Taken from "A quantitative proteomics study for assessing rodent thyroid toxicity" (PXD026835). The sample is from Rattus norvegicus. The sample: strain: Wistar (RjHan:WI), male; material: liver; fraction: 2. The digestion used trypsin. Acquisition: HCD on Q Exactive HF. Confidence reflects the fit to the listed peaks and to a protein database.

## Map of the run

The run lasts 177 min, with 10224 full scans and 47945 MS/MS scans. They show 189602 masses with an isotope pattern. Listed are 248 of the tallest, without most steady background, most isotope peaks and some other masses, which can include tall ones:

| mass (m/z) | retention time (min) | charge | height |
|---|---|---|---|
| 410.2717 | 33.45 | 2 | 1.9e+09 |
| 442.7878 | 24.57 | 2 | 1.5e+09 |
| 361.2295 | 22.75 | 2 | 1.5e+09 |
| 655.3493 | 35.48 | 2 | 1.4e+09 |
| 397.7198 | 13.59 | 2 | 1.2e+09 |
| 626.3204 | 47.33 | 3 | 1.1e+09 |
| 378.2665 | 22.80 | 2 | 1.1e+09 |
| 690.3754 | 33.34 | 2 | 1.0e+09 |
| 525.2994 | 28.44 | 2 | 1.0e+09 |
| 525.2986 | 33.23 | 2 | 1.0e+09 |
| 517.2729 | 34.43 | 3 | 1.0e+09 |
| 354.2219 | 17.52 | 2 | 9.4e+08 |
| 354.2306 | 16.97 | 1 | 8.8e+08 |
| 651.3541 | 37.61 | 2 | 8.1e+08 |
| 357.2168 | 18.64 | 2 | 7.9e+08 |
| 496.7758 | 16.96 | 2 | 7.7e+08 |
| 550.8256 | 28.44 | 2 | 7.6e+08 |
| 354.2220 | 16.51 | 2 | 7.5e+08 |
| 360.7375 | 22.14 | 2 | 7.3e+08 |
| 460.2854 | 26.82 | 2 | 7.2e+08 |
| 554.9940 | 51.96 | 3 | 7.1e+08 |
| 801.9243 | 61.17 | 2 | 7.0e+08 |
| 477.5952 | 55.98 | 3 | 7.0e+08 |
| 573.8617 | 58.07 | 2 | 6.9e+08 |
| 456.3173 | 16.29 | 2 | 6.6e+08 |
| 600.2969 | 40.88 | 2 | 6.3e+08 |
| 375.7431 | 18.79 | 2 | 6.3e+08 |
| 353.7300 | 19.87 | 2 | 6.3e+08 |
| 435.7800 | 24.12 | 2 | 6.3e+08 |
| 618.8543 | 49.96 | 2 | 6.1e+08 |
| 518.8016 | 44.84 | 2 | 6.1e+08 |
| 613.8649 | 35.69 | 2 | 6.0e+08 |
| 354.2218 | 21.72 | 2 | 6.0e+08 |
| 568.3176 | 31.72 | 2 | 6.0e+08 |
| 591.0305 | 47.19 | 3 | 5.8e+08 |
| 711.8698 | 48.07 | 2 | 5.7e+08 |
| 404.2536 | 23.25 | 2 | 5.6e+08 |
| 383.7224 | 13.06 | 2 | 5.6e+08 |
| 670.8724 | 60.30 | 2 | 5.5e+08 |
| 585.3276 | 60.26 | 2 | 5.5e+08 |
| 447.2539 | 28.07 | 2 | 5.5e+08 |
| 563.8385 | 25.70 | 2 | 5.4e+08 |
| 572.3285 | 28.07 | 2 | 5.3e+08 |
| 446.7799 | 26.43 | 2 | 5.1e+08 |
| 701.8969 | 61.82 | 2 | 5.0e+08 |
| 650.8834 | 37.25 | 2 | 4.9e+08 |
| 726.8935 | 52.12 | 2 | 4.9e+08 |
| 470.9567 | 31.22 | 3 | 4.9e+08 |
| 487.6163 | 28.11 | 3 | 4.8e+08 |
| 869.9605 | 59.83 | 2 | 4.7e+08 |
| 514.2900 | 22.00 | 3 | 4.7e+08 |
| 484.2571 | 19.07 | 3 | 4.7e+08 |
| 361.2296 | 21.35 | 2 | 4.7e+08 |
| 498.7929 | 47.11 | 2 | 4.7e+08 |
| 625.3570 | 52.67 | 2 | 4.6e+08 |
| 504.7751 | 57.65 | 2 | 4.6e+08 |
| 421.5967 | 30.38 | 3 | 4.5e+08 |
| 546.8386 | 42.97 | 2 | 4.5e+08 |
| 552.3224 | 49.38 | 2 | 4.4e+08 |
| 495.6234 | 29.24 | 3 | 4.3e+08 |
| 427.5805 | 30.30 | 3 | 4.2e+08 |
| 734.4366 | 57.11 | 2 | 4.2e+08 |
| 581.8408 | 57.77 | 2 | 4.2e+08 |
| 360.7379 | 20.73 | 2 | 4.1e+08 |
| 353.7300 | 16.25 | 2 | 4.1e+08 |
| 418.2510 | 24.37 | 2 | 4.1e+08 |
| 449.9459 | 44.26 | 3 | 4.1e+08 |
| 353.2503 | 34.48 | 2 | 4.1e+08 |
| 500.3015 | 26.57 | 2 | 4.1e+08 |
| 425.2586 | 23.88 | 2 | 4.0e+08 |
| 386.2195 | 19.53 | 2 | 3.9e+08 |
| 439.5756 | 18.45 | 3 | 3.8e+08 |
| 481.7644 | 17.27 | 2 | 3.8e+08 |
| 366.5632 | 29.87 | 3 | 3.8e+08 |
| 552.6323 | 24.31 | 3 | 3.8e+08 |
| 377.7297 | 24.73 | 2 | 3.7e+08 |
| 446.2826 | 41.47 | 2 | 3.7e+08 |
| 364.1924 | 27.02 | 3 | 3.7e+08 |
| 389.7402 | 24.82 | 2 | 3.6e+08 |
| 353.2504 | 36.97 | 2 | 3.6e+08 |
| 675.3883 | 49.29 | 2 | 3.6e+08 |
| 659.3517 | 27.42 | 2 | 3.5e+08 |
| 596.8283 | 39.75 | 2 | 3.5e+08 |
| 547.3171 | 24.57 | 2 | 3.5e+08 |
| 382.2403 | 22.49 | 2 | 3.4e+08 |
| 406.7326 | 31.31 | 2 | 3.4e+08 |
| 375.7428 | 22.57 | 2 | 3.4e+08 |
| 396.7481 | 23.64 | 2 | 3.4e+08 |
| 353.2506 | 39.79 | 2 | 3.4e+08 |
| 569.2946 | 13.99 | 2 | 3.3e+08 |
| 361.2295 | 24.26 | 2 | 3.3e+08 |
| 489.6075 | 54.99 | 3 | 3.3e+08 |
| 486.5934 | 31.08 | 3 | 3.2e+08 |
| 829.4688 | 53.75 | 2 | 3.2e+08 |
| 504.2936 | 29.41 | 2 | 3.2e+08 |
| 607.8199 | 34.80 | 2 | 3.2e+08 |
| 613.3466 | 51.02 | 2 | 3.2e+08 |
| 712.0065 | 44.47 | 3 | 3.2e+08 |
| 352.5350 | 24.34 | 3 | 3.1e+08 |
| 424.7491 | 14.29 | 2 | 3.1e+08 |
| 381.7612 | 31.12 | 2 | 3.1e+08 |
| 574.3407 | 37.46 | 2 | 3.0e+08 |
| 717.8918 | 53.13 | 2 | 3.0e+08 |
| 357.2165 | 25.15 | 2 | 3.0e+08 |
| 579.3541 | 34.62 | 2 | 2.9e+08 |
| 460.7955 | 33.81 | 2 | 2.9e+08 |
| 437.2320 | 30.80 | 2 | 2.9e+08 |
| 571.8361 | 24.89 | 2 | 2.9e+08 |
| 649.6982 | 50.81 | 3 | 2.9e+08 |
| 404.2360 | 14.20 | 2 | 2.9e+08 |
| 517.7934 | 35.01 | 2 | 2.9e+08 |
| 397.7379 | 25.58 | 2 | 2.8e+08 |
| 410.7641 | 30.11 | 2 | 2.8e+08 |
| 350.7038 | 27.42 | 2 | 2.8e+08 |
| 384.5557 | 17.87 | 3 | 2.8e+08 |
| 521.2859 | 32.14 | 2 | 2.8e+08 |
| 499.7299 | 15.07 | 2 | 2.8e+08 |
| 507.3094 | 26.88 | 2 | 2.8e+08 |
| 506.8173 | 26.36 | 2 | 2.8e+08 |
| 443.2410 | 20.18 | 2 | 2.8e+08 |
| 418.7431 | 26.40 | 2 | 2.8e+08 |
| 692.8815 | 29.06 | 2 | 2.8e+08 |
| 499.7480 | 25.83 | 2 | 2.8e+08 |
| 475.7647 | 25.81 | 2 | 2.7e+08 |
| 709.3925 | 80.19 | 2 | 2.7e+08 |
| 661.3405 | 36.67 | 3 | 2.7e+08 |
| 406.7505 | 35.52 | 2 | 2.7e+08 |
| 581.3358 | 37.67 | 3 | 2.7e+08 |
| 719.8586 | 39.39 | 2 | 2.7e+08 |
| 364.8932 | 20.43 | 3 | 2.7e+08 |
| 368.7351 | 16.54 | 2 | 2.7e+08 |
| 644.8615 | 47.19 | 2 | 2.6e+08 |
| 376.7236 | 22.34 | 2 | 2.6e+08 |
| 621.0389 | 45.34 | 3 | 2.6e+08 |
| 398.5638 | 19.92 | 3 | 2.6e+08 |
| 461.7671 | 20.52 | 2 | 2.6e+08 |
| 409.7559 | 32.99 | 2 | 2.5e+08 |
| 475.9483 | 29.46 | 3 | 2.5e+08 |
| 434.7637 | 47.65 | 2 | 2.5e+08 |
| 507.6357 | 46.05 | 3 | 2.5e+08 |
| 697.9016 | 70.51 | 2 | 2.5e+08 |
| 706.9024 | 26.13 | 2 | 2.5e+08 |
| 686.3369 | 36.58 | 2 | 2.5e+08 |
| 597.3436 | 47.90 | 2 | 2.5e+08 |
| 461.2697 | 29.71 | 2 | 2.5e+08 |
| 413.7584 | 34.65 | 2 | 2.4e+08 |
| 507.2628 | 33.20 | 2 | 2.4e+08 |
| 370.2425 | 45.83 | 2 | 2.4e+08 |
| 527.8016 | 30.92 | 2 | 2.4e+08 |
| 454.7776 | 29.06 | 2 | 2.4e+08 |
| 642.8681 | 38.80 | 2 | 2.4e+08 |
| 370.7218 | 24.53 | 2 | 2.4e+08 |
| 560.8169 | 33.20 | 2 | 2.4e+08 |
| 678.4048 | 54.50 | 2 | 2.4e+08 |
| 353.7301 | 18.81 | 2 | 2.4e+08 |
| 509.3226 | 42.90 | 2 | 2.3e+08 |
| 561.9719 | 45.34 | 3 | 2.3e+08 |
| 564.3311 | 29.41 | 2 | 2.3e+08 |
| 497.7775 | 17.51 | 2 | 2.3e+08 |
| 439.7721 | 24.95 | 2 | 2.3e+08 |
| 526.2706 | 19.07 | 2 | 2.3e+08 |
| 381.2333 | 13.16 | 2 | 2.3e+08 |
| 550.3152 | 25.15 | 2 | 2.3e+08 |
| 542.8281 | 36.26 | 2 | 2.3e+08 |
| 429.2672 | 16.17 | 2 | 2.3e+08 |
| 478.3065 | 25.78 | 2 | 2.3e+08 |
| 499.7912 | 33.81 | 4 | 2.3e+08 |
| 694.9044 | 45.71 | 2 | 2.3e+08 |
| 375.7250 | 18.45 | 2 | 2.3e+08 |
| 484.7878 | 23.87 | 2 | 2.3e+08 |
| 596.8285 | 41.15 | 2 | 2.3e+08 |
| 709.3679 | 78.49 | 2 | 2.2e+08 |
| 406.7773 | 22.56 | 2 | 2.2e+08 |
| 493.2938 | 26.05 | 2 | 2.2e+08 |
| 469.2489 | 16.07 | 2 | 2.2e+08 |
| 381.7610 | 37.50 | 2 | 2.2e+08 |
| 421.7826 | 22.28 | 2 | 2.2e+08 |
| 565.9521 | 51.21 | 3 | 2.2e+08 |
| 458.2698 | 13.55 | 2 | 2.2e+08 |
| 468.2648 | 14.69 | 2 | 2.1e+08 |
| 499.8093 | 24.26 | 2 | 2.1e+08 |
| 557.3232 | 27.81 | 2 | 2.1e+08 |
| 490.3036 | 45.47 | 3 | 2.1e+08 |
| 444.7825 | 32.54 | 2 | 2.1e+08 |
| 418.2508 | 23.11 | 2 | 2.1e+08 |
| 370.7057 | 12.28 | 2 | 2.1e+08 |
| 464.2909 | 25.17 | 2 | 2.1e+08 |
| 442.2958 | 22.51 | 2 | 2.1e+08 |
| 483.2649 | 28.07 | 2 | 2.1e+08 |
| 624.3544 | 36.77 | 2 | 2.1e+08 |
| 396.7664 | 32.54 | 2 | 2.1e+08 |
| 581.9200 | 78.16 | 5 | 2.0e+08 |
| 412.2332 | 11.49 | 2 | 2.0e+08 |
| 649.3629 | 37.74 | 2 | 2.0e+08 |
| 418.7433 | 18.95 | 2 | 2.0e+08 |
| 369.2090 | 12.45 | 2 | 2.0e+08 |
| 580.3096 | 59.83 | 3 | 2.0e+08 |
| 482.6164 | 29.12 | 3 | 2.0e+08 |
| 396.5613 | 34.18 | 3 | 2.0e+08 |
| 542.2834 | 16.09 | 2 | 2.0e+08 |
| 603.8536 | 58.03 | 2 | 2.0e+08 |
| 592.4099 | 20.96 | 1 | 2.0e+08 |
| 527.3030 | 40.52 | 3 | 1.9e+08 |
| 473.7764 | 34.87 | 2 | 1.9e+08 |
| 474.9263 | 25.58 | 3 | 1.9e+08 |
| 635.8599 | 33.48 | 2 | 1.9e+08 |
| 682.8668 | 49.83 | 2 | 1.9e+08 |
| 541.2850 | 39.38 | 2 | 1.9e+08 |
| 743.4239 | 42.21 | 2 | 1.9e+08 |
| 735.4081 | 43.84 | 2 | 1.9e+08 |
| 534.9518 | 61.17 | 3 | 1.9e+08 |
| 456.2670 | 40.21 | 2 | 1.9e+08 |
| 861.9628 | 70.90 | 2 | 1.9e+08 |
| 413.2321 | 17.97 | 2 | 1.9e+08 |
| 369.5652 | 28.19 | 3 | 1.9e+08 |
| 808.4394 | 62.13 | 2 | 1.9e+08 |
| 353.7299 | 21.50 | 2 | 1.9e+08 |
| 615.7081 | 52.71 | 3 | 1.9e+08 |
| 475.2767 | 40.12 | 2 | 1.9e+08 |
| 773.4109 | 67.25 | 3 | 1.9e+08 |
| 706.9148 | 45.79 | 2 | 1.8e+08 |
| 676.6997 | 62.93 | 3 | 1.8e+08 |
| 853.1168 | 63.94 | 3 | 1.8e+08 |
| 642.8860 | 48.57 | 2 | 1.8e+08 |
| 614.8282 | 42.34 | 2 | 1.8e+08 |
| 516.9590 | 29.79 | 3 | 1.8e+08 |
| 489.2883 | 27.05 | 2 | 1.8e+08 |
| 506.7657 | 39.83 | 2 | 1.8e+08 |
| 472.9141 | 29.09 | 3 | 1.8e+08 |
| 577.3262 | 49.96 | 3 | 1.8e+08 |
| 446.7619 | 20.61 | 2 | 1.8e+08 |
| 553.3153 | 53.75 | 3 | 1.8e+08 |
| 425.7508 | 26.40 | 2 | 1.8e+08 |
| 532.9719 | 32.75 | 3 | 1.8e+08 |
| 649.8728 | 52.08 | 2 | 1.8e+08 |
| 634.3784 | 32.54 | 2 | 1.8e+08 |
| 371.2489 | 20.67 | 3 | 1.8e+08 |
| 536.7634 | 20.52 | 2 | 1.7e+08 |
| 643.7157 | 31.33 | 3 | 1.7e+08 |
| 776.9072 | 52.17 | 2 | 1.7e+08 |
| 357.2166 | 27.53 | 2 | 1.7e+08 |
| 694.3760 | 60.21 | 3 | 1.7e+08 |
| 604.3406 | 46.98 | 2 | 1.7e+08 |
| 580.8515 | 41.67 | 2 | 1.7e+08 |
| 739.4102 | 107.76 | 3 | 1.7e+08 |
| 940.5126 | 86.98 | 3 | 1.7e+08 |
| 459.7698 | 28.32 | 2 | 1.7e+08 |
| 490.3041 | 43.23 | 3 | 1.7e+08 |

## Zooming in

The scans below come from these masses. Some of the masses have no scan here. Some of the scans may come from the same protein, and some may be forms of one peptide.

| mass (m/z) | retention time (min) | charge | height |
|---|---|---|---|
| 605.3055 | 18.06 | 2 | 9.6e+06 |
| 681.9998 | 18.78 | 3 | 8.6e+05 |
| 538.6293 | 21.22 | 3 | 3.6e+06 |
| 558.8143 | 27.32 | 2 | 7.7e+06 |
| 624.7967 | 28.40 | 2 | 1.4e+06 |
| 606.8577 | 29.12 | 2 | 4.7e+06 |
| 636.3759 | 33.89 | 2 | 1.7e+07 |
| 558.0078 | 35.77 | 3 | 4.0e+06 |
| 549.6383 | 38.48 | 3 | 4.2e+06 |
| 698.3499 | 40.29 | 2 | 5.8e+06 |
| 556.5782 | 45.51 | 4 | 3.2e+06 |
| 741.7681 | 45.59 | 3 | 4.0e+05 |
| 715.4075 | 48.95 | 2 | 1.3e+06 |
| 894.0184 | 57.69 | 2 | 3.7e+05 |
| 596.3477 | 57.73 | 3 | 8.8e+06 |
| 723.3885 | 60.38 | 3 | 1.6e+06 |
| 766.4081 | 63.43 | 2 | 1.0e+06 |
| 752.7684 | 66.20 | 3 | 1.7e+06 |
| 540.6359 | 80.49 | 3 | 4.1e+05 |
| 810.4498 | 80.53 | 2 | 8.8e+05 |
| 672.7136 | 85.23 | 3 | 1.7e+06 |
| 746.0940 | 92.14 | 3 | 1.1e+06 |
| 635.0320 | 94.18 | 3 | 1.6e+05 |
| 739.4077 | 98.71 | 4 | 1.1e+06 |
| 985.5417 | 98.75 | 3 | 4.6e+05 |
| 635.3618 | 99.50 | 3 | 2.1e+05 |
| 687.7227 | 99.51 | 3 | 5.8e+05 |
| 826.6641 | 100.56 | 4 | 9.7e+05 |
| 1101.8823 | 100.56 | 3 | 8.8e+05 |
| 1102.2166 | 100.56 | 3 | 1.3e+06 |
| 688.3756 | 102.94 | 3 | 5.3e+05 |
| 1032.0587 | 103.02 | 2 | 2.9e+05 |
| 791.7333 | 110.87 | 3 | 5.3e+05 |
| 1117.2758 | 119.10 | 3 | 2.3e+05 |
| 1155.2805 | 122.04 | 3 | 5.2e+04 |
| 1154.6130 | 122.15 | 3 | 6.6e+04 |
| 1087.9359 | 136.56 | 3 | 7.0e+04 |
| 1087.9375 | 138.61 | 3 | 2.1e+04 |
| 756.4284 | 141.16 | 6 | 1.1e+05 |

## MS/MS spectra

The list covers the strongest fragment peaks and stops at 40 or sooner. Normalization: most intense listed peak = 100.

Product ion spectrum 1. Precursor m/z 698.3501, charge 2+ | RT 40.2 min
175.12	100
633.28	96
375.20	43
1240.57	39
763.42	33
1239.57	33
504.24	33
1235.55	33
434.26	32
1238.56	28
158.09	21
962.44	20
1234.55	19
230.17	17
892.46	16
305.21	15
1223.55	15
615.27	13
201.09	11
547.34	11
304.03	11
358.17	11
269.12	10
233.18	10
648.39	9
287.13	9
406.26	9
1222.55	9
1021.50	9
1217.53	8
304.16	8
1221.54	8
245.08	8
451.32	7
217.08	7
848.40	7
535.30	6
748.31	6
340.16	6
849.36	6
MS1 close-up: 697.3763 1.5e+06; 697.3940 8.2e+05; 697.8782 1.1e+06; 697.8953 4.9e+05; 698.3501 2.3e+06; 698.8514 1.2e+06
Best candidate: [TMTpro]-ELTDEEAER
Probability: 99%
Other possibilities: none
From: Nuclear migration protein nudC (Nudc, Q63525)
Peak annotations: 175.12 y1 | 633.28 y5 | 375.20 y3 | 763.42 b4 | 504.24 y4 | 434.26 b1 | 158.09 y1-NH3 | 962.44 y8 | 892.46 b5 | 305.21 whole tag | 615.27 y5-H2O | 201.09 int(EA) | 547.34 b2 | 358.17 y3-NH3 | 648.39 b3 | 287.13 y2-NH3 | 406.26 a1 | 1021.50 b6 | 304.16 y2 | 245.08 int(DE) | 217.08 int(TD) | 748.31 y6 | 849.36 y7

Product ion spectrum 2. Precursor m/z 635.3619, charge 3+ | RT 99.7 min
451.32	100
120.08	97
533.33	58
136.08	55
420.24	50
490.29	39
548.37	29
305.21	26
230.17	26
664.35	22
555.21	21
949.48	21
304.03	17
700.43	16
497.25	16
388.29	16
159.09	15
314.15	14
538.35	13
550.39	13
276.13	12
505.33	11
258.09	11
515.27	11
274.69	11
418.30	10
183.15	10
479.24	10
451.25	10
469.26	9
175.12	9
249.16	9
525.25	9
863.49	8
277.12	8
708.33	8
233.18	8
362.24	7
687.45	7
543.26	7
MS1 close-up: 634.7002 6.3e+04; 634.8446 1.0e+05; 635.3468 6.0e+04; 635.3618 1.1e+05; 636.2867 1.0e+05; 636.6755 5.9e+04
Best candidate: none found

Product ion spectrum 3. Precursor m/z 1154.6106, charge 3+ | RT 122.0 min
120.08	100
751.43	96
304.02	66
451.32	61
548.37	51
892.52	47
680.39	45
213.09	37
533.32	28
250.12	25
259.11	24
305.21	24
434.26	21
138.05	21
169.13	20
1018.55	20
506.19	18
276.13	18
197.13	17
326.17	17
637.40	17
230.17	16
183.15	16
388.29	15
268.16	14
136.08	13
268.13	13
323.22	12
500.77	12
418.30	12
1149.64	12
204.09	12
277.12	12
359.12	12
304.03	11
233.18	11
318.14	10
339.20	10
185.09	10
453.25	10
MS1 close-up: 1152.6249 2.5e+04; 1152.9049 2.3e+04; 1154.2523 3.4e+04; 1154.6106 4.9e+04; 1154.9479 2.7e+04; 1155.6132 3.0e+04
Best candidate: [TMTpro]-EVFAPTSIFQDDFIIPDISEPGTWK[TMTpro] selected as M+1
Probability: 90%
Other possibilities: none
From: Complement C4 (C4, P08649)
Peak annotations: 120.08 F immonium | 751.43 b4 | 451.32 y1 | 892.52 y5 | 680.39 b3 | 213.09 int(PD) | 533.32 b2 | 305.21 whole tag | 434.26 b1 | 1018.55 b7-H2O | 506.19 int(FQDD) | 276.13 int(FQ) | 326.17 int(IPD) | 637.40 y2 | 1149.64 b8 | 359.12 int(QDD) | 185.09 int(PD-CO)

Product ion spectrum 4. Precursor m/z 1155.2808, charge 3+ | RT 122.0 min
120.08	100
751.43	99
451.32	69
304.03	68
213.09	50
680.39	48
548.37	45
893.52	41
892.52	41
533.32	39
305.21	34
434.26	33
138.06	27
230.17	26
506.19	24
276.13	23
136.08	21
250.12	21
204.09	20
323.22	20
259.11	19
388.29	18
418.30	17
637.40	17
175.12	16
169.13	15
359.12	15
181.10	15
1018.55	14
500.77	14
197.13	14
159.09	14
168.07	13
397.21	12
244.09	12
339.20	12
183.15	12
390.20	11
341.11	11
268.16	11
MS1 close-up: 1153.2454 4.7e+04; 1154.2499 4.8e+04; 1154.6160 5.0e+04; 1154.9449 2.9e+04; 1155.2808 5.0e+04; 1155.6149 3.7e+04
Best candidate: [TMTpro]-EVFAPTSIFQDDFIIPDISEPGTWK[TMTpro] selected as M+3
Probability: 90%
Other possibilities: none
From: Complement C4 (C4, P08649)
Peak annotations: 120.08 F immonium | 751.43 b4 | 451.32 y1 | 213.09 int(PD) | 680.39 b3 | 893.52 y5 iso1 | 892.52 y5 | 533.32 b2 | 305.21 whole tag | 434.26 b1 | 506.19 int(FQDD) | 276.13 int(FQ) | 637.40 y2 | 359.12 int(QDD) | 1018.55 b7-H2O | 159.09 W immonium | 244.09 int(QD)

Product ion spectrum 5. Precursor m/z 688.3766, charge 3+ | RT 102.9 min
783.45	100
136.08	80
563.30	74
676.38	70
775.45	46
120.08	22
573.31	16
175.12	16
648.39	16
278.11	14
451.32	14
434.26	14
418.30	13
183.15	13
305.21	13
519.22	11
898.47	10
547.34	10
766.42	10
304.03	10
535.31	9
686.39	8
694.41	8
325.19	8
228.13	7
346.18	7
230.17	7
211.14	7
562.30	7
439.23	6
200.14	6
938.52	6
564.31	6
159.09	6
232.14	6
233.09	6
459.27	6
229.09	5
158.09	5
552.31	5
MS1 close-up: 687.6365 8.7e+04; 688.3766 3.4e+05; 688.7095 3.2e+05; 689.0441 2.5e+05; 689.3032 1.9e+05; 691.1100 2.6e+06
Best candidate: [TMTpro]-EEIVYNLDPLNNLGR
Probability: 99%
Other possibilities: none
From: Complement C4 (C4, P08649)
Peak annotations: 783.45 y7 | 136.08 Y immonium | 563.30 b2 | 676.38 b3 | 775.45 b4 | 573.31 y5 | 175.12 y1 | 648.39 a3 | 278.11 int(YN) | 434.26 b1 | 183.15 int(PL-CO) | 305.21 whole tag | 898.47 y8 | 766.42 y7-NH3 | 535.31 a2 | 686.39 y6 | 325.19 int(PLN) | 228.13 int(NL) | 211.14 int(PL) | 439.23 int(PLNN) | 200.14 int(NL-CO) | 938.52 b5 | 232.14 y2 | 459.27 y4 | 229.09 int(NN) | 158.09 y1-NH3 | 552.31 int(PLNNL)

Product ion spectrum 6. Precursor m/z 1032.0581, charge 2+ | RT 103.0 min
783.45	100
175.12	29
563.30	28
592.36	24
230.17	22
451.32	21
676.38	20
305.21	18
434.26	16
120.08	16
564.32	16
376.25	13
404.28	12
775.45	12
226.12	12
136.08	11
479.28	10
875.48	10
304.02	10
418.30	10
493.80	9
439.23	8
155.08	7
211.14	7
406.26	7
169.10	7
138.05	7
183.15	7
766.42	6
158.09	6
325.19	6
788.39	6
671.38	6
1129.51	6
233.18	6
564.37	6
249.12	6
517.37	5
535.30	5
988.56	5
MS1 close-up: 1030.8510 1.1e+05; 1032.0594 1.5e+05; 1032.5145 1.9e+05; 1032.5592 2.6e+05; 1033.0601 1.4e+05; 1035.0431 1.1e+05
The same neutral mass as scan 5, at another charge and at about the same time. The peaks in common include scan 5's b1, b2, b3, b4, y1 and y7.
Best candidate: [TMTpro]-EEIVYNLDPLNNLGR
Probability: 90%
Other possibilities: none
From: Complement C4 (C4, P08649)
Peak annotations: 783.45 y7 | 175.12 y1 | 563.30 b2 | 676.38 b3 | 305.21 whole tag | 434.26 b1 | 775.45 b4 | 136.08 Y immonium | 439.23 int(PLNN) | 211.14 int(PL) | 406.26 a1 | 183.15 int(PL-CO) | 766.42 y7-NH3 | 158.09 y1-NH3 | 325.19 int(PLN) | 535.30 a2

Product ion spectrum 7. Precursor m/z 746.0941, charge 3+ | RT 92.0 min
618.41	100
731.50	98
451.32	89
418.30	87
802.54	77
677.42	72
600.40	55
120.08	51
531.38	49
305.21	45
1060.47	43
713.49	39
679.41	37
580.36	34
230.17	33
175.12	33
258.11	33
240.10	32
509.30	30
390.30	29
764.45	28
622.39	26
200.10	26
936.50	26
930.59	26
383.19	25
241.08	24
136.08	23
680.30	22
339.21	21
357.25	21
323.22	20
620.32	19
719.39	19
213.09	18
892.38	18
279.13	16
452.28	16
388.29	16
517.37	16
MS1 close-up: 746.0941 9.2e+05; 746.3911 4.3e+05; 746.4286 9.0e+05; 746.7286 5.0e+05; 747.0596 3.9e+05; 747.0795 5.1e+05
Best candidate: [TMTpro]-ILSLAQEQIGDSPEK[TMTpro]
Probability: 99%
Other possibilities: none
From: Complement C4 (C4, P08649)
Peak annotations: 618.41 b3 | 731.50 b4 | 451.32 y1 | 418.30 b1 | 802.54 b5 | 677.42 y3 | 600.40 b3-H2O | 531.38 b2 | 305.21 whole tag | 713.49 b4-H2O | 580.36 y2 | 258.11 int(QE) | 240.10 int(QE-H2O) | 390.30 a1 | 764.45 y4 | 200.10 int(AQ) | 936.50 y6 | 930.59 b6 | 339.21 y3++

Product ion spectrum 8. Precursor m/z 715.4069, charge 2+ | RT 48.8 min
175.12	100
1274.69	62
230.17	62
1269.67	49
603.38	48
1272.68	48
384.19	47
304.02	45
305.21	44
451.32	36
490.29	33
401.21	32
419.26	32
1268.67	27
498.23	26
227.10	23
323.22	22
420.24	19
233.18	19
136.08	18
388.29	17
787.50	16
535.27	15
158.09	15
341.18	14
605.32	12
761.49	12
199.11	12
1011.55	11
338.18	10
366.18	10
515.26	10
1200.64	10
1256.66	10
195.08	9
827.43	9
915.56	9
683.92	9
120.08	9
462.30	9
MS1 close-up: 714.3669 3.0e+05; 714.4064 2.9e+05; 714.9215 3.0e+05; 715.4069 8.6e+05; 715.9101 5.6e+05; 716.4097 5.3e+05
Best candidate: [TMTpro]-NALLAQNPER
Probability: 99%
Other possibilities: none
From: 55 kDa erythrocyte membrane protein (Mpp1, Q6F6B2)
Peak annotations: 175.12 y1 | 603.38 b3 | 384.19 y3-NH3 | 305.21 whole tag | 490.29 b2 | 401.21 y3 | 419.26 b1 | 498.23 y4-NH3 | 787.50 b5 | 158.09 y1-NH3 | 1011.55 y9 | 515.26 y4 | 827.43 y7 | 915.56 b6 | 462.30 a2

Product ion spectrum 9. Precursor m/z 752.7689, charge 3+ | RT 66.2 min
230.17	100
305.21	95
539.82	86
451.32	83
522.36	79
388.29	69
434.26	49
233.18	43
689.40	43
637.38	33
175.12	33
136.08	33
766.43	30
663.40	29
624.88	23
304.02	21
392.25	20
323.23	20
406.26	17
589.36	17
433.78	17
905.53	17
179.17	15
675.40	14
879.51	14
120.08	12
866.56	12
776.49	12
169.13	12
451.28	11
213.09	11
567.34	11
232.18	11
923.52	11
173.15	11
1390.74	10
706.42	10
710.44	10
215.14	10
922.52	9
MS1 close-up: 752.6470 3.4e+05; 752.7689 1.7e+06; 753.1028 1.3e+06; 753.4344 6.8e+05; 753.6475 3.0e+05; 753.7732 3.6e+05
Best candidate: [TMTpro]-EK[TMTpro]PDVAEIEDAK[TMTpro]
Probability: 99%
Other possibilities: none
From: High mobility group nucleosome-binding domain-containing protein 5 (Hmgn5, B4F777)
Peak annotations: 305.21 whole tag | 539.82 b4++ | 451.32 y1 | 522.36 y2 | 434.26 b1 | 689.40 b7++ | 637.38 y3 | 766.43 y4 | 624.88 b6++ | 406.26 a1 | 589.36 b5++ | 433.78 b2++ | 879.51 y5 | 866.56 b2 | 213.09 int(PD) | 1390.74 y10

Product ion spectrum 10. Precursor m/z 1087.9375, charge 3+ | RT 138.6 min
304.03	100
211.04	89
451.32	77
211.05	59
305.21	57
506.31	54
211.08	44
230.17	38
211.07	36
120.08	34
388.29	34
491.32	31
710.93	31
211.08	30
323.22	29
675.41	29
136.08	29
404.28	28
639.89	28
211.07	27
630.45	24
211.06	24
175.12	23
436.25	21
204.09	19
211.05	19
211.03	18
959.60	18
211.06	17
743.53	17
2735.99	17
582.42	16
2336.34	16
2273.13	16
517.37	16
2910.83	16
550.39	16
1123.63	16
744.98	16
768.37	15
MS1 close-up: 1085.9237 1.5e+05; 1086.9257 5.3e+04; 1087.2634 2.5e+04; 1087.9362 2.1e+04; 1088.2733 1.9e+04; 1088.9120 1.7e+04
Best candidate: [TMTpro]-MLK[TMTpro]PAEAALYTDALNEVISDFIAR selected as M+2
Probability: 90%
Other possibilities: none
From: Sterol 26-hydroxylase, mitochondrial (Cyp27a1, P17178)
Peak annotations: 305.21 whole tag | 506.31 y4 | 120.08 F immonium | 491.32 b3++ | 710.93 b8++ | 675.41 b7++ | 136.08 Y immonium | 639.89 b6++ | 175.12 y1 | 436.25 b1

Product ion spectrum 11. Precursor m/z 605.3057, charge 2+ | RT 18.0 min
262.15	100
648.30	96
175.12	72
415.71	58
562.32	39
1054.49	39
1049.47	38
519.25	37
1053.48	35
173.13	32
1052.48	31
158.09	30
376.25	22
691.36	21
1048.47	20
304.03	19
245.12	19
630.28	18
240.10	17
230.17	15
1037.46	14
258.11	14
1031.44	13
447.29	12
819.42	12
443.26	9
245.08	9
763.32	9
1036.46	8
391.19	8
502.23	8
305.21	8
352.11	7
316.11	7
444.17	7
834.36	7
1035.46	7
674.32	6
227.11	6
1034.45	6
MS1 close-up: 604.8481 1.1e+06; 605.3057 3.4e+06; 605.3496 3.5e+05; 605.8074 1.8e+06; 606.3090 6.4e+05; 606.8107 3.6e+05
Best candidate: [TMTpro]-AADEQESR
Probability: 99%
Other possibilities: none
From: Complement C4 (C4, P08649)
Peak annotations: 262.15 y2 | 648.30 y5 | 175.12 y1 | 562.32 b3 | 519.25 y4 | 158.09 y1-NH3 | 376.25 b1 | 691.36 b4 | 245.12 y2-NH3 | 630.28 y5-H2O | 240.10 int(EQ-H2O) | 258.11 int(EQ) | 447.29 b2 | 819.42 b5 | 245.08 int(DE) | 763.32 y6 | 391.19 y3 | 502.23 y4-NH3 | 305.21 whole tag | 316.11 int(ADE) | 444.17 int(ADEQ) | 834.36 y7

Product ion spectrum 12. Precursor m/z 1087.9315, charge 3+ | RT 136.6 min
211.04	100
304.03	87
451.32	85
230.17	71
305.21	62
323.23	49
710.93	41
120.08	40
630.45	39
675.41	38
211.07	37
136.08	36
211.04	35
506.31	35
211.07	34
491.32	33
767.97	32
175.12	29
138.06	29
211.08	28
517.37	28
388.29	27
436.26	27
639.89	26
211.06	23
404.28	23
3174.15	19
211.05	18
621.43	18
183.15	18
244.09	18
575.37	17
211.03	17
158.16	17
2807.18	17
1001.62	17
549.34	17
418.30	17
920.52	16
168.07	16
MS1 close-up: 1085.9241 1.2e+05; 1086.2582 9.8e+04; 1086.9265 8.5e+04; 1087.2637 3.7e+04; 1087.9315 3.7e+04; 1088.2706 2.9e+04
Best candidate: [TMTpro]-MLK[TMTpro]PAEAALYTDALN[Deamidated]EVISDFIAR selected as M+1
Probability: 80%
Other possibilities: [TMTpro]-MLK[TMTpro]PAEAALYTDALNEVISDFIAR selected as M+2, probability 10%
From: Sterol 26-hydroxylase, mitochondrial (Cyp27a1, P17178)
Peak annotations (first sequence): 305.21 whole tag | 710.93 b8++ | 120.08 F immonium | 675.41 b7++ | 136.08 Y immonium | 506.31 y4 | 491.32 b3++ | 175.12 y1 | 436.26 b1 | 639.89 b6++ | 575.37 b5++ | 549.34 b2 | 920.52 y8

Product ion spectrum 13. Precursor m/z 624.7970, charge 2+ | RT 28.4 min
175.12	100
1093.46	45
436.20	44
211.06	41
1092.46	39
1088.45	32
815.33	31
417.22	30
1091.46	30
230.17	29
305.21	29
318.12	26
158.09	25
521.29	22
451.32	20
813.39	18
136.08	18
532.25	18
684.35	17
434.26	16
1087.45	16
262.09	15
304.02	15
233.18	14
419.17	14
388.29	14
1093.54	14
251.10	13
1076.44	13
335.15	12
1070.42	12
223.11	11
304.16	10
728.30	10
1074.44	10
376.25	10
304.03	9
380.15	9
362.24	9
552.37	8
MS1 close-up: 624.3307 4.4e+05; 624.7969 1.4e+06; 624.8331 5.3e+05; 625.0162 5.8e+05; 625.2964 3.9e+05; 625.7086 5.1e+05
Best candidate: [TMTpro]-ESYETC[Carbamidomethyl]R
Probability: 99%
Other possibilities: none
From: Mitochondrial ribosomal protein S21 (Predicted), isoform CRA_a (Mrps21, F7FNX8)
Peak annotations: 175.12 y1 | 436.20 y3 | 815.33 y6 | 305.21 whole tag | 318.12 y2-NH3 | 158.09 y1-NH3 | 521.29 b2 | 813.39 b4 | 136.08 Y immonium | 684.35 b3 | 434.26 b1 | 262.09 int(TC[Carbamidomethyl]) | 419.17 y3-NH3 | 251.10 int(SY) | 335.15 y2 | 223.11 int(SY-CO) | 728.30 y5 | 380.15 int(SYE)

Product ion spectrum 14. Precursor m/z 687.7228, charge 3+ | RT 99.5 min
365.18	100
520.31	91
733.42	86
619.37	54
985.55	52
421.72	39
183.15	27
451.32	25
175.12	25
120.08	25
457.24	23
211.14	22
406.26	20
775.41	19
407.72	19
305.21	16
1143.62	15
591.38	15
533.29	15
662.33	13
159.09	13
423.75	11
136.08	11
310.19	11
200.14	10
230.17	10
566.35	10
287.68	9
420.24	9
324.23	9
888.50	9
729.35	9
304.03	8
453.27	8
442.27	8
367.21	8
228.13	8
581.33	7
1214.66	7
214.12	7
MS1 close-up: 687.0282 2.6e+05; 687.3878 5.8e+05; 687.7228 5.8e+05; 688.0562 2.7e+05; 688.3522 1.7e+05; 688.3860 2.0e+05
Best candidate: [TMTpro]-TNVNLASAPLLEQVMR selected as M+1
Probability: 99%
Other possibilities: none
From: Sterol 26-hydroxylase, mitochondrial (Cyp27a1, P17178)
Peak annotations: 520.31 b2 | 733.42 b4 | 619.37 b3 | 985.55 y8 | 183.15 int(PL-CO) | 175.12 y1 | 211.14 int(PL) | 406.26 b1 | 775.41 y6 | 305.21 whole tag | 1143.62 y10 | 591.38 a3 | 533.29 y4 | 662.33 y5 | 200.14 int(NL-CO) | 324.23 int(PLL) | 888.50 y7 | 453.27 int(PLLE) | 228.13 int(NL) | 581.33 int(PLLEQ) | 1214.66 y11 | 214.12 int(NV)

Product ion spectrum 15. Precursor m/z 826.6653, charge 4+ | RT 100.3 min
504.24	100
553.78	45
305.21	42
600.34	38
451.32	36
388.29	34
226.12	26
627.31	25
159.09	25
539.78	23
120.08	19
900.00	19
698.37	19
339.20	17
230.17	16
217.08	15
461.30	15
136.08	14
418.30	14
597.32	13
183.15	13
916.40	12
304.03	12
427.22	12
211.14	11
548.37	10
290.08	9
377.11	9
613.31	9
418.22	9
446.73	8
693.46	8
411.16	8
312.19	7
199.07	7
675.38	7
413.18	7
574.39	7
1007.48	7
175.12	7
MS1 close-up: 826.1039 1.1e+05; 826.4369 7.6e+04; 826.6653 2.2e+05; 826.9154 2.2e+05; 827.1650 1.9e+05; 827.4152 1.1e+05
Best candidate: [TMTpro]-YETHGDVFIK[TMTpro]PQLWPLTDC[Carbamidomethyl]C[Carbamidomethyl]ES
Probability: 90%
Other possibilities: none
From: C-reactive protein (Crp, P48199)
Peak annotations: 504.24 b6++ | 553.78 b7++ | 305.21 whole tag | 600.34 b10+++ | 226.12 int(PQ) | 627.31 b8++ | 159.09 W immonium | 120.08 F immonium | 900.00 b10++ | 698.37 b3 | 339.20 int(PQL) | 217.08 y2-H2O | 136.08 Y immonium | 597.32 b2 | 183.15 int(PL-CO) | 427.22 int(PLTD) | 211.14 int(PL) | 290.08 int(C[Carbamidomethyl]E) | 377.11 y3-H2O | 418.22 b4++ | 446.73 b5++ | 693.46 int(FIK[TMTpro]) | 411.16 int(THGD) | 312.19 int(PLT) | 675.38 b12+++ | 1007.48 b6

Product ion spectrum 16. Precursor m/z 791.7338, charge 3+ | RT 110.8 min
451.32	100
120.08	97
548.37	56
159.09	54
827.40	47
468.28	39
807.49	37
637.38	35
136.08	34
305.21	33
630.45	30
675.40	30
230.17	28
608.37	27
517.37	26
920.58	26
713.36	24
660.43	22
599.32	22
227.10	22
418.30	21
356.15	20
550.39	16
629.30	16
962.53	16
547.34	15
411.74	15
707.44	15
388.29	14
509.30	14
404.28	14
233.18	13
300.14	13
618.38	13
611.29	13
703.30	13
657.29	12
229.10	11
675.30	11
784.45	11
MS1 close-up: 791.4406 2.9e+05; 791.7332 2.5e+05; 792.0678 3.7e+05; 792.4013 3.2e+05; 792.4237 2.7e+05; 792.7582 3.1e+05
Best candidate: [TMTpro]-YMNNWDNIFSFGEK[TMTpro]
Probability: 99%
Other possibilities: none
From: Sterol 26-hydroxylase, mitochondrial (Cyp27a1, P17178)
Peak annotations: 451.32 y1 | 120.08 F immonium | 159.09 W immonium | 827.40 b4 | 468.28 b1 | 637.38 y3 | 136.08 Y immonium | 305.21 whole tag | 713.36 b3 | 599.32 b2 | 784.45 y4

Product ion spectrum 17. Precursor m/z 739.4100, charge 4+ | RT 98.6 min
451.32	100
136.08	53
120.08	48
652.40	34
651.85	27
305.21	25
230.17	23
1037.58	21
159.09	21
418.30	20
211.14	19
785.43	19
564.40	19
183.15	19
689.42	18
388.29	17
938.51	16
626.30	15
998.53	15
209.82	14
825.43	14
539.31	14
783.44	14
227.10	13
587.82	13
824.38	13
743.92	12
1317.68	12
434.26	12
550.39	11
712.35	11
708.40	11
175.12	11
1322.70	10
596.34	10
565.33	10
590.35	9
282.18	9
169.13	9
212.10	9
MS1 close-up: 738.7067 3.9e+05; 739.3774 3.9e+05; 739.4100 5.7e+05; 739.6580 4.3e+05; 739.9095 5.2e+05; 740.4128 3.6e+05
Best candidate: [TMTpro]-EYDLIVHQLATYPEVNNSIK[TMTpro]
Probability: 99%
Other possibilities: none
From: Vacuolar protein sorting-associated protein 26A (Vps26a, Q6AY86)
Peak annotations: 451.32 y1 | 136.08 Y immonium | 651.85 b8++ | 305.21 whole tag | 1037.58 b6 | 785.43 b11-H2O++ | 564.40 y2 | 938.51 b5 | 825.43 b4 | 227.10 int(PE) | 587.82 b7++ | 743.92 b10++ | 434.26 b1 | 712.35 b3 | 708.40 b9++

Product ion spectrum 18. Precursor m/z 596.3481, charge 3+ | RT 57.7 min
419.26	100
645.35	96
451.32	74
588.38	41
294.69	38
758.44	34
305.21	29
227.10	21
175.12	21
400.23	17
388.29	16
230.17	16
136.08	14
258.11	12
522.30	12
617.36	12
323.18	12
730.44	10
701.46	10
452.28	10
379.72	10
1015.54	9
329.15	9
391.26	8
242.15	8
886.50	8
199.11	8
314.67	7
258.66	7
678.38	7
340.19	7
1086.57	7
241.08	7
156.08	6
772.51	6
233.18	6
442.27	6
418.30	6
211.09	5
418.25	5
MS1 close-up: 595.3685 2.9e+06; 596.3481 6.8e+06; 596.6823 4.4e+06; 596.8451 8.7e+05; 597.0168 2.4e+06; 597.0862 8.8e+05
Best candidate: [TMTpro]-NPEIQEALHK[TMTpro]
Probability: 99%
Other possibilities: none
From: Sterol 26-hydroxylase, mitochondrial (Cyp27a1, P17178)
Peak annotations: 419.26 b1 | 645.35 b3 | 451.32 y1 | 588.38 y2 | 294.69 y2++ | 758.44 b4 | 305.21 whole tag | 227.10 int(PE) | 258.11 int(QE) | 617.36 a3 | 730.44 a4 | 701.46 y3 | 1015.54 b6 | 329.15 int(QEA) | 391.26 a1 | 242.15 int(IQ) | 886.50 b5 | 199.11 int(PE-CO) | 340.19 int(PEI) | 1086.57 b7 | 772.51 y4 | 442.27 y5-H2O++

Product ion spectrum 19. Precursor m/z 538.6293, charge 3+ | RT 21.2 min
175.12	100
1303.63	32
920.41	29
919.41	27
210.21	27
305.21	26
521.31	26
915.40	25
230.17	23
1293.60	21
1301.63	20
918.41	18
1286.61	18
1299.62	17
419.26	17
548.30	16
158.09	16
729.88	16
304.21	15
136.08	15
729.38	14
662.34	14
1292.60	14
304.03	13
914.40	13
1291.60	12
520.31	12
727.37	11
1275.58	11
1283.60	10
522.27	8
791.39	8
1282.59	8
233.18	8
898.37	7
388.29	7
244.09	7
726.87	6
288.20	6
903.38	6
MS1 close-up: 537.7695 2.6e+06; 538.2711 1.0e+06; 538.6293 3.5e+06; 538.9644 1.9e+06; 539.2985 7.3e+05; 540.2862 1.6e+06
Best candidate: [TMTpro]-NENESEK[TMTpro]R
Probability: 99%
Other possibilities: none
From: Eukaryotic translation initiation factor 1A (Eif1a, Q6VV72)
Peak annotations: 175.12 y1 | 305.21 whole tag | 419.26 b1 | 548.30 b2 | 158.09 y1-NH3 | 304.21 y2++ | 662.34 b3 | 520.31 a2 | 791.39 b4

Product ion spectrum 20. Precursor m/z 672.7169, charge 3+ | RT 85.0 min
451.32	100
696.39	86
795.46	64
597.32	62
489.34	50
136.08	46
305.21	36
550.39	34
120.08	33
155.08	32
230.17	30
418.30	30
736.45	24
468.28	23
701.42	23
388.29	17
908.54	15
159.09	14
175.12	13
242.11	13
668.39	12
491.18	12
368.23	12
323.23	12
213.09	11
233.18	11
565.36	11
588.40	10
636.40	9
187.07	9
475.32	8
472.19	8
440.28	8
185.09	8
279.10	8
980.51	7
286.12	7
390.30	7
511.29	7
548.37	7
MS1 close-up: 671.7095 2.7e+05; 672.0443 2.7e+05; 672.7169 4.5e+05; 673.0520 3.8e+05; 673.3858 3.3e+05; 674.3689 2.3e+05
Best candidate: [TMTpro]-YEVVLSPGMGEVK[TMTpro]
Probability: 99%
Other possibilities: none
From: Sterol 26-hydroxylase, mitochondrial (Cyp27a1, P17178)
Peak annotations: 451.32 y1 | 696.39 b3 | 795.46 b4 | 597.32 b2 | 136.08 Y immonium | 305.21 whole tag | 550.39 y2 | 155.08 int(PG) | 736.45 y4 | 468.28 b1 | 701.42 y11-H2O++ | 908.54 b5 | 242.11 int(SPG) | 668.39 a3 | 187.07 int(GE) | 472.19 int(PGMGE) | 440.28 a1 | 185.09 int(SP) | 286.12 int(PGM) | 511.29 y7++

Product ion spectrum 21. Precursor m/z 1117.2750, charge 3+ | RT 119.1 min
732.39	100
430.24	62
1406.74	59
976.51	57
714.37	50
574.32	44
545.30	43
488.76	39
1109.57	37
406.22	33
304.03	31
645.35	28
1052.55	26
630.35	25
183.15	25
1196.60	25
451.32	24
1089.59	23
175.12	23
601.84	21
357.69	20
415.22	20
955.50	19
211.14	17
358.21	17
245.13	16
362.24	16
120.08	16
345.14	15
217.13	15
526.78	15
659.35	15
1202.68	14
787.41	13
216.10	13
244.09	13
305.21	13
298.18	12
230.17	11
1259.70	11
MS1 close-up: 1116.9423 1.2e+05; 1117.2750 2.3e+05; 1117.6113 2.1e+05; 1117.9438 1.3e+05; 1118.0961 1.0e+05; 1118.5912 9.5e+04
Best candidate: [TMTpro]-GPDASPFLLGLLTNELPLSGPPAGATQPSAR selected as M+1
Probability: 90%
Other possibilities: [TMTpro]-GPDASPFLLGLLTN[Deamidated]ELPLSGPPAGATQPSAR, probability 5%
From: Iron-sulfur cluster assembly factor IBA57, mitochondrial (Iba57, D4ADG2)
Peak annotations (first sequence): 732.39 b5 | 430.24 y4 | 1406.74 y15 | 976.51 b7 | 714.37 b5-H2O | 574.32 b3 | 1109.57 y12 | 645.35 b4 | 1052.55 y11 | 183.15 int(LP-CO) | 1196.60 y13 | 1089.59 b8 | 175.12 y1 | 955.50 y10 | 211.14 int(LP) | 358.21 int(PFL) | 245.13 int(PF) | 362.24 b1 | 120.08 F immonium | 345.14 int(TNE) | 217.13 int(PF-CO) | 526.78 y11++ | 659.35 y6 | 1202.68 b9 | 787.41 y8 | 216.10 int(TN) | 244.09 int(NE) | 305.21 whole tag | 298.18 int(PLS) | 1259.70 b10

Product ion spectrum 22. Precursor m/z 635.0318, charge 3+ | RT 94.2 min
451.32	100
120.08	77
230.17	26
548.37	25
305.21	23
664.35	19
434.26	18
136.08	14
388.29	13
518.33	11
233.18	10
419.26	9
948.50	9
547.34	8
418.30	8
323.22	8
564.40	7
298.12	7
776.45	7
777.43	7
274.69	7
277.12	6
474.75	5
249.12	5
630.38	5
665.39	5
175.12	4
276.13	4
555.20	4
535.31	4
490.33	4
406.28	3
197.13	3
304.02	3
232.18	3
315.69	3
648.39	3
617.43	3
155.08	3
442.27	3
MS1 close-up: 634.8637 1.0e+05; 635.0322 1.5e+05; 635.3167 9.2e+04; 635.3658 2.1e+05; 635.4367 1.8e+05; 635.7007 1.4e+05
Best candidate: [TMTpro]-ETEINGFLFPK[TMTpro]
Probability: 99%
Other possibilities: none
From: Sterol 26-hydroxylase, mitochondrial (Cyp27a1, P17178)
Peak annotations: 451.32 y1 | 120.08 F immonium | 548.37 y2 | 305.21 whole tag | 664.35 b3 | 434.26 b1 | 948.50 b6 | 777.43 b4 | 274.69 y2++ | 535.31 b2

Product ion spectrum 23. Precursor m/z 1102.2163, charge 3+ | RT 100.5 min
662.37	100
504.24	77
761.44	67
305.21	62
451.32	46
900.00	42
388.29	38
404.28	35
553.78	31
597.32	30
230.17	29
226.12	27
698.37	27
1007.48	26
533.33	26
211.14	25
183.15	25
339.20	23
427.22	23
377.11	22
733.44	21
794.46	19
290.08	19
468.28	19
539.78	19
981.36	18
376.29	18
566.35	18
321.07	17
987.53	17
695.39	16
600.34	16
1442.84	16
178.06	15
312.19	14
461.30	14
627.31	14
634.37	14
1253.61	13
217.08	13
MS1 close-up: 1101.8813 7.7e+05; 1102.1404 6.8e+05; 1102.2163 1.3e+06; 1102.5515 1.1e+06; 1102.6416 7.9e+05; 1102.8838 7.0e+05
Best candidate: [TMTpro]-YETHGDVFIK[TMTpro]PQLWPLTDC[Carbamidomethyl]C[Carbamidomethyl]ES selected as M+1
Probability: 90%
Other possibilities: none
From: C-reactive protein (Crp, P48199)
Peak annotations: 504.24 b6++ | 305.21 whole tag | 900.00 b10++ | 553.78 b7++ | 597.32 b2 | 698.37 b3 | 1007.48 b6 | 339.20 int(PQL) | 427.22 int(PLTD) | 377.11 y3-H2O | 468.28 b1 | 981.36 y8 | 312.19 int(PLT) | 627.31 b8++ | 1253.61 b8 | 217.08 y2-H2O

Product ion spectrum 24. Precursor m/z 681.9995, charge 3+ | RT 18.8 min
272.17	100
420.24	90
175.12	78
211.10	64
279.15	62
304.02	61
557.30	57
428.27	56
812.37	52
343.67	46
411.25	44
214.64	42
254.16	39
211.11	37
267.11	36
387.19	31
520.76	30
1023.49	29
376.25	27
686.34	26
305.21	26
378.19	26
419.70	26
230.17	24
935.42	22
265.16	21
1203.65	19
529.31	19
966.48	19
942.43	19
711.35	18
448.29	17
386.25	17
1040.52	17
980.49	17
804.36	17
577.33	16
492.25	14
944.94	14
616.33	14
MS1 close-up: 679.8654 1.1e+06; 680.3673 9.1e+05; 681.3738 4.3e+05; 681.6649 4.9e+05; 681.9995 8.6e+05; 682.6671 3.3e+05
Best candidate: [TMTpro]-DHESTEGPGTGQDRPR selected as M+1
Probability: 99%
Other possibilities: none
From: Sterol 26-hydroxylase, mitochondrial (Cyp27a1, P17178)
Peak annotations: 272.17 y2 | 420.24 b1 | 175.12 y1 | 279.15 b2++ | 557.30 b2 | 428.27 y3 | 812.37 y15++ | 343.67 b3++ | 411.25 y3-NH3 | 214.64 y3++ | 254.16 y2-H2O | 267.11 int(HE) | 387.19 b4++ | 520.76 y10++ | 1023.49 y10-NH3 | 686.34 b3 | 305.21 whole tag | 378.19 b4-H2O++ | 529.31 a2 | 966.48 y9-NH3 | 711.35 y6-NH3 | 1040.52 y10 | 492.25 y9++

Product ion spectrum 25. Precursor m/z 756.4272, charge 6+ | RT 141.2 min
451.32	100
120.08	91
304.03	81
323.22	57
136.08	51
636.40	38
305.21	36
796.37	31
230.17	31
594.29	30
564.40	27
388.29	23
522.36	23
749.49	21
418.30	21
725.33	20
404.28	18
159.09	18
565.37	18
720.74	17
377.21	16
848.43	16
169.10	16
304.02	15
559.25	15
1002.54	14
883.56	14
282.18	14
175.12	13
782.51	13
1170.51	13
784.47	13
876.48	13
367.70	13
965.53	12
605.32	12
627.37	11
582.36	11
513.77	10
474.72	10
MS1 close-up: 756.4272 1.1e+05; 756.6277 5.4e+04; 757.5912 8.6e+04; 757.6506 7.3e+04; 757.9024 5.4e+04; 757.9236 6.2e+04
Best candidate: none found

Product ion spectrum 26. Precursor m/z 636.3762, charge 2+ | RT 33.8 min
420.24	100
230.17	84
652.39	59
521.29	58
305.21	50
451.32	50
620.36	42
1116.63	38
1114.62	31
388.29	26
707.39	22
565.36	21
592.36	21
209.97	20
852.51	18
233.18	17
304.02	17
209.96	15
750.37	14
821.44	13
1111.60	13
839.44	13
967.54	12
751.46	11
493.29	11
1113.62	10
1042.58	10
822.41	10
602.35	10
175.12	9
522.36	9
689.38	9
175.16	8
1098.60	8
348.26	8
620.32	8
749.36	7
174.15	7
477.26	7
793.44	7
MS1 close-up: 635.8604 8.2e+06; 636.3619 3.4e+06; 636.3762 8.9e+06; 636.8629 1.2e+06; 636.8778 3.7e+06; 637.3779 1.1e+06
Best candidate: unassigned

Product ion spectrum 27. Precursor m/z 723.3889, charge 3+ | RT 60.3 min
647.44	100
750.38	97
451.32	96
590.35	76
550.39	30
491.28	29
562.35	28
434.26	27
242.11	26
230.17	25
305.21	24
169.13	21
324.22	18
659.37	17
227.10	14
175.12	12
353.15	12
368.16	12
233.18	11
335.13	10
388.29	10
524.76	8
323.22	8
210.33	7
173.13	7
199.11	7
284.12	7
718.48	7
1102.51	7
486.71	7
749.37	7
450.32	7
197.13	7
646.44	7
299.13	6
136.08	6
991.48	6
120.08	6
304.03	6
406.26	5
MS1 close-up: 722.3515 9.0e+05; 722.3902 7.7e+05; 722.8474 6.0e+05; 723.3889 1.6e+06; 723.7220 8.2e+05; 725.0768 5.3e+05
Best candidate: not identified

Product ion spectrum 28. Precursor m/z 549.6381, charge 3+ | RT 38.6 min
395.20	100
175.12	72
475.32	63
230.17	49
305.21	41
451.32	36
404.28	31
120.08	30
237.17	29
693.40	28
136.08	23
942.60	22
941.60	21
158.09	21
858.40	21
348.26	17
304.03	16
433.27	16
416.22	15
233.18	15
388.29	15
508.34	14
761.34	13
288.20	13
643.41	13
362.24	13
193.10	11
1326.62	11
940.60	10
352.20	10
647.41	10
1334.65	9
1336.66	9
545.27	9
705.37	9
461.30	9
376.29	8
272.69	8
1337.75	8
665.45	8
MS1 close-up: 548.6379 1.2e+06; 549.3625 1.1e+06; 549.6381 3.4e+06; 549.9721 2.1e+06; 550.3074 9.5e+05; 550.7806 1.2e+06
Best candidate: [TMTpro]-GVEDK[TMTpro]DGYR
Probability: 99%
Other possibilities: none
From: Complement C4 (C4, P08649)
Peak annotations: 395.20 y3 | 175.12 y1 | 305.21 whole tag | 136.08 Y immonium | 158.09 y1-NH3 | 362.24 b1 | 705.37 b4 | 461.30 b2

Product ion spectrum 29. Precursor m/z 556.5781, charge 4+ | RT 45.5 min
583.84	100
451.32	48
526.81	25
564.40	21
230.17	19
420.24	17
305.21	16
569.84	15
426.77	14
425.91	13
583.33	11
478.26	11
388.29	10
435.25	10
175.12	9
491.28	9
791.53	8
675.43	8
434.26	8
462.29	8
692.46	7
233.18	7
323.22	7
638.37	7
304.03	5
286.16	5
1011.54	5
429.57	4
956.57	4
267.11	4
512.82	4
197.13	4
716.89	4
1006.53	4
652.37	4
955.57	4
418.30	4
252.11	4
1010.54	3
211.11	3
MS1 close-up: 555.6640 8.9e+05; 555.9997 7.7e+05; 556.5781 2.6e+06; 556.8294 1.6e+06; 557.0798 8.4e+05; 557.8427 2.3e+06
Best candidate: [TMTpro]-K[TMTpro]DAENHEVQLK[TMTpro]
Probability: 99%
Other possibilities: none
From: Nuclear migration protein nudC (Nudc, Q63525)
Peak annotations: 583.84 b5++ | 451.32 y1 | 526.81 b4++ | 564.40 y2 | 305.21 whole tag | 426.77 b2++ | 478.26 b7+++ | 435.25 b6+++ | 791.53 y4 | 675.43 y3-NH3 | 462.29 b3++ | 692.46 y3 | 267.11 int(HE) | 716.89 b7++ | 652.37 b6++ | 252.11 int(NH)

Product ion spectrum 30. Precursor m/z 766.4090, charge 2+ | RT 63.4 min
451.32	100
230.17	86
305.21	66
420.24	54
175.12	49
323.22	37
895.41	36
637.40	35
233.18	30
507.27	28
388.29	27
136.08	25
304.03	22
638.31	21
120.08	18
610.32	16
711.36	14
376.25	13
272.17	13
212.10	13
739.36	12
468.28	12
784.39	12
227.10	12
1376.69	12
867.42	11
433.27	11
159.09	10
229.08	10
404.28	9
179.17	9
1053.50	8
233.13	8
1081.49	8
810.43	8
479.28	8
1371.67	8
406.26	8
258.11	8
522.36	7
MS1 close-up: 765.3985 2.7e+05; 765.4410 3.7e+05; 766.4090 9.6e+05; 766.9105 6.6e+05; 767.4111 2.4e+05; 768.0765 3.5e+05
Best candidate: [TMTpro]-DSMEQWK[TMTpro]
Probability: 99%
Other possibilities: none
From: Sterol 26-hydroxylase, mitochondrial (Cyp27a1, P17178)
Peak annotations: 451.32 y1 | 305.21 whole tag | 420.24 b1 | 895.41 b5 | 637.40 y2 | 507.27 b2 | 638.31 b3 | 610.32 a3 | 867.42 a5 | 159.09 W immonium | 1053.50 a6 | 1081.49 b6 | 479.28 a2

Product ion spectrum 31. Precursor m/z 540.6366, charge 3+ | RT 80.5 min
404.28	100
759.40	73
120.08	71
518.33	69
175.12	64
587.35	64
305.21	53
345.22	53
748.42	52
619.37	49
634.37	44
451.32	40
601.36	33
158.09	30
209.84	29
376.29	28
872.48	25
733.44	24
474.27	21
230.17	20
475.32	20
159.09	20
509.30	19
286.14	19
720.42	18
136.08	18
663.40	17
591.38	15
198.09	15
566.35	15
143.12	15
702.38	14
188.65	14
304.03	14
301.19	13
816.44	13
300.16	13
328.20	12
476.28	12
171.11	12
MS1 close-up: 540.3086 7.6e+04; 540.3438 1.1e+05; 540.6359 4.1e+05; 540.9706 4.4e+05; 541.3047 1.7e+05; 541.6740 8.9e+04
Best candidate: [TMTpro]-VNTEIGDLEGLR
Probability: 99%
Other possibilities: none
From: Complement C4 (C4, P08649)
Peak annotations: 404.28 b1 | 759.40 y7 | 518.33 b2 | 175.12 y1 | 587.35 y5 | 305.21 whole tag | 345.22 y3 | 748.42 b4 | 619.37 b3 | 601.36 b3-H2O | 158.09 y1-NH3 | 376.29 a1 | 872.48 y8 | 474.27 y4 | 286.14 int(IGD) | 720.42 a4 | 591.38 a3 | 143.12 int(IG-CO) | 702.38 y6 | 300.16 int(EIG) | 328.20 y3-NH3 | 171.11 int(IG)

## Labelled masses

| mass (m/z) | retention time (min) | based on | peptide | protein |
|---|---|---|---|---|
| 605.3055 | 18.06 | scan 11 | [TMTpro]-AADEQESR | C4 |
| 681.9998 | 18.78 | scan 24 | [TMTpro]-DHESTEGPGTGQDRPR selected as M+1 | Cyp27a1 |
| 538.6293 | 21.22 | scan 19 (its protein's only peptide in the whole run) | [TMTpro]-NENESEK[TMTpro]R | Eif1a (rests on one peptide) |
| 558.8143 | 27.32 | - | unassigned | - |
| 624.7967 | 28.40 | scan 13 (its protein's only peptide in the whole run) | [TMTpro]-ESYETC[Carbamidomethyl]R | Mrps21 (rests on one peptide) |
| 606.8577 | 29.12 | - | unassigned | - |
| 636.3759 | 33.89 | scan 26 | unassigned | - |
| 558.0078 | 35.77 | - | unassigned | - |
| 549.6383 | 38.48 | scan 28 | [TMTpro]-GVEDK[TMTpro]DGYR | C4 |
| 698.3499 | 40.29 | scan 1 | [TMTpro]-ELTDEEAER | Nudc |
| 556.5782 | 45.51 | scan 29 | [TMTpro]-K[TMTpro]DAENHEVQLK[TMTpro] | Nudc |
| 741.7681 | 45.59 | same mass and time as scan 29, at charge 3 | [TMTpro]-K[TMTpro]DAENHEVQLK[TMTpro] | Nudc |
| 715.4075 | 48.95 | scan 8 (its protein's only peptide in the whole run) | [TMTpro]-NALLAQNPER | Mpp1 (rests on one peptide) |
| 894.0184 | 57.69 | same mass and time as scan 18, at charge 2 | [TMTpro]-NPEIQEALHK[TMTpro] | Cyp27a1 |
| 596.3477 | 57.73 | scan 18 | [TMTpro]-NPEIQEALHK[TMTpro] | Cyp27a1 |
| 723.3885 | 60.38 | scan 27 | unassigned | - |
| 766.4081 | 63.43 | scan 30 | [TMTpro]-DSMEQWK[TMTpro] | Cyp27a1 |
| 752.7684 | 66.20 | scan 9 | [TMTpro]-EK[TMTpro]PDVAEIEDAK[TMTpro] | Hmgn5 |
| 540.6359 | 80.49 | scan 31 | [TMTpro]-VNTEIGDLEGLR | C4 |
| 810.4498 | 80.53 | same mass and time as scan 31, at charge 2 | [TMTpro]-VNTEIGDLEGLR | C4 |
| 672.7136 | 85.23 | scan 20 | [TMTpro]-YEVVLSPGMGEVK[TMTpro] | Cyp27a1 |
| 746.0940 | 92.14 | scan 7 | [TMTpro]-ILSLAQEQIGDSPEK[TMTpro] | C4 |
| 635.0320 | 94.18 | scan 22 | [TMTpro]-ETEINGFLFPK[TMTpro] | Cyp27a1 |
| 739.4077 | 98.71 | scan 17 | [TMTpro]-EYDLIVHQLATYPEVNNSIK[TMTpro] | Vps26a |
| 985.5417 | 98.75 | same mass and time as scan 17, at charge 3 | [TMTpro]-EYDLIVHQLATYPEVNNSIK[TMTpro] | Vps26a |
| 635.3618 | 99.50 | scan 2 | unassigned | - |
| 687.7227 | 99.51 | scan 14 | [TMTpro]-TNVNLASAPLLEQVMR selected as M+1 | Cyp27a1 |
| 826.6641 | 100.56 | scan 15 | [TMTpro]-YETHGDVFIK[TMTpro]PQLWPLTDC[Carbamidomethyl]C[Carbamidomethyl]ES | Crp |
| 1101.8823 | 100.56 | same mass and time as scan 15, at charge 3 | [TMTpro]-YETHGDVFIK[TMTpro]PQLWPLTDC[Carbamidomethyl]C[Carbamidomethyl]ES | Crp |
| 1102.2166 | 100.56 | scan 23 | [TMTpro]-YETHGDVFIK[TMTpro]PQLWPLTDC[Carbamidomethyl]C[Carbamidomethyl]ES selected as M+1 | Crp |
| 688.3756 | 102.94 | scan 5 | [TMTpro]-EEIVYNLDPLNNLGR | C4 |
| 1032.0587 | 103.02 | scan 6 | [TMTpro]-EEIVYNLDPLNNLGR | C4 |
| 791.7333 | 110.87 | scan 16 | [TMTpro]-YMNNWDNIFSFGEK[TMTpro] | Cyp27a1 |
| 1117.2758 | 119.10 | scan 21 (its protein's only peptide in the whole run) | [TMTpro]-GPDASPFLLGLLTNELPLSGPPAGATQPSAR selected as M+1 | Iba57 (rests on one peptide) |
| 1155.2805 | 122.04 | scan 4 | [TMTpro]-EVFAPTSIFQDDFIIPDISEPGTWK[TMTpro] selected as M+3 | C4 |
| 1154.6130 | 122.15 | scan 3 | [TMTpro]-EVFAPTSIFQDDFIIPDISEPGTWK[TMTpro] selected as M+1 | C4 |
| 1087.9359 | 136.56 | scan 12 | [TMTpro]-MLK[TMTpro]PAEAALYTDALN[Deamidated]EVISDFIAR selected as M+1 (uncertain) | Cyp27a1 |
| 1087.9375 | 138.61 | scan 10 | [TMTpro]-MLK[TMTpro]PAEAALYTDALNEVISDFIAR selected as M+2 | Cyp27a1 |
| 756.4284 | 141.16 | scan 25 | unassigned | - |

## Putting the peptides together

- Scans 1 and 29: 2 peptides of Nuclear migration protein nudC (Nudc, Q63525). These scans cover residues 106-114 and 123-133 of its 332 residues.
- Scans 3, 4, 5, 6, 7, 11, 28 and 31: 6 peptides of Complement C4 (C4, P08649). These scans cover residues 188-212, 324-335, 937-951, 1080-1094, 1451-1458 and 1598-1606 of its 1737 residues.
- Scans 10, 12, 14, 16, 18, 20, 22, 24 and 30: 8 peptides of Sterol 26-hydroxylase, mitochondrial (Cyp27a1, P17178). These scans cover residues 40-55, 106-121, 130-136, 167-190, 273-286, 356-365, 413-423 and 500-512 of its 533 residues.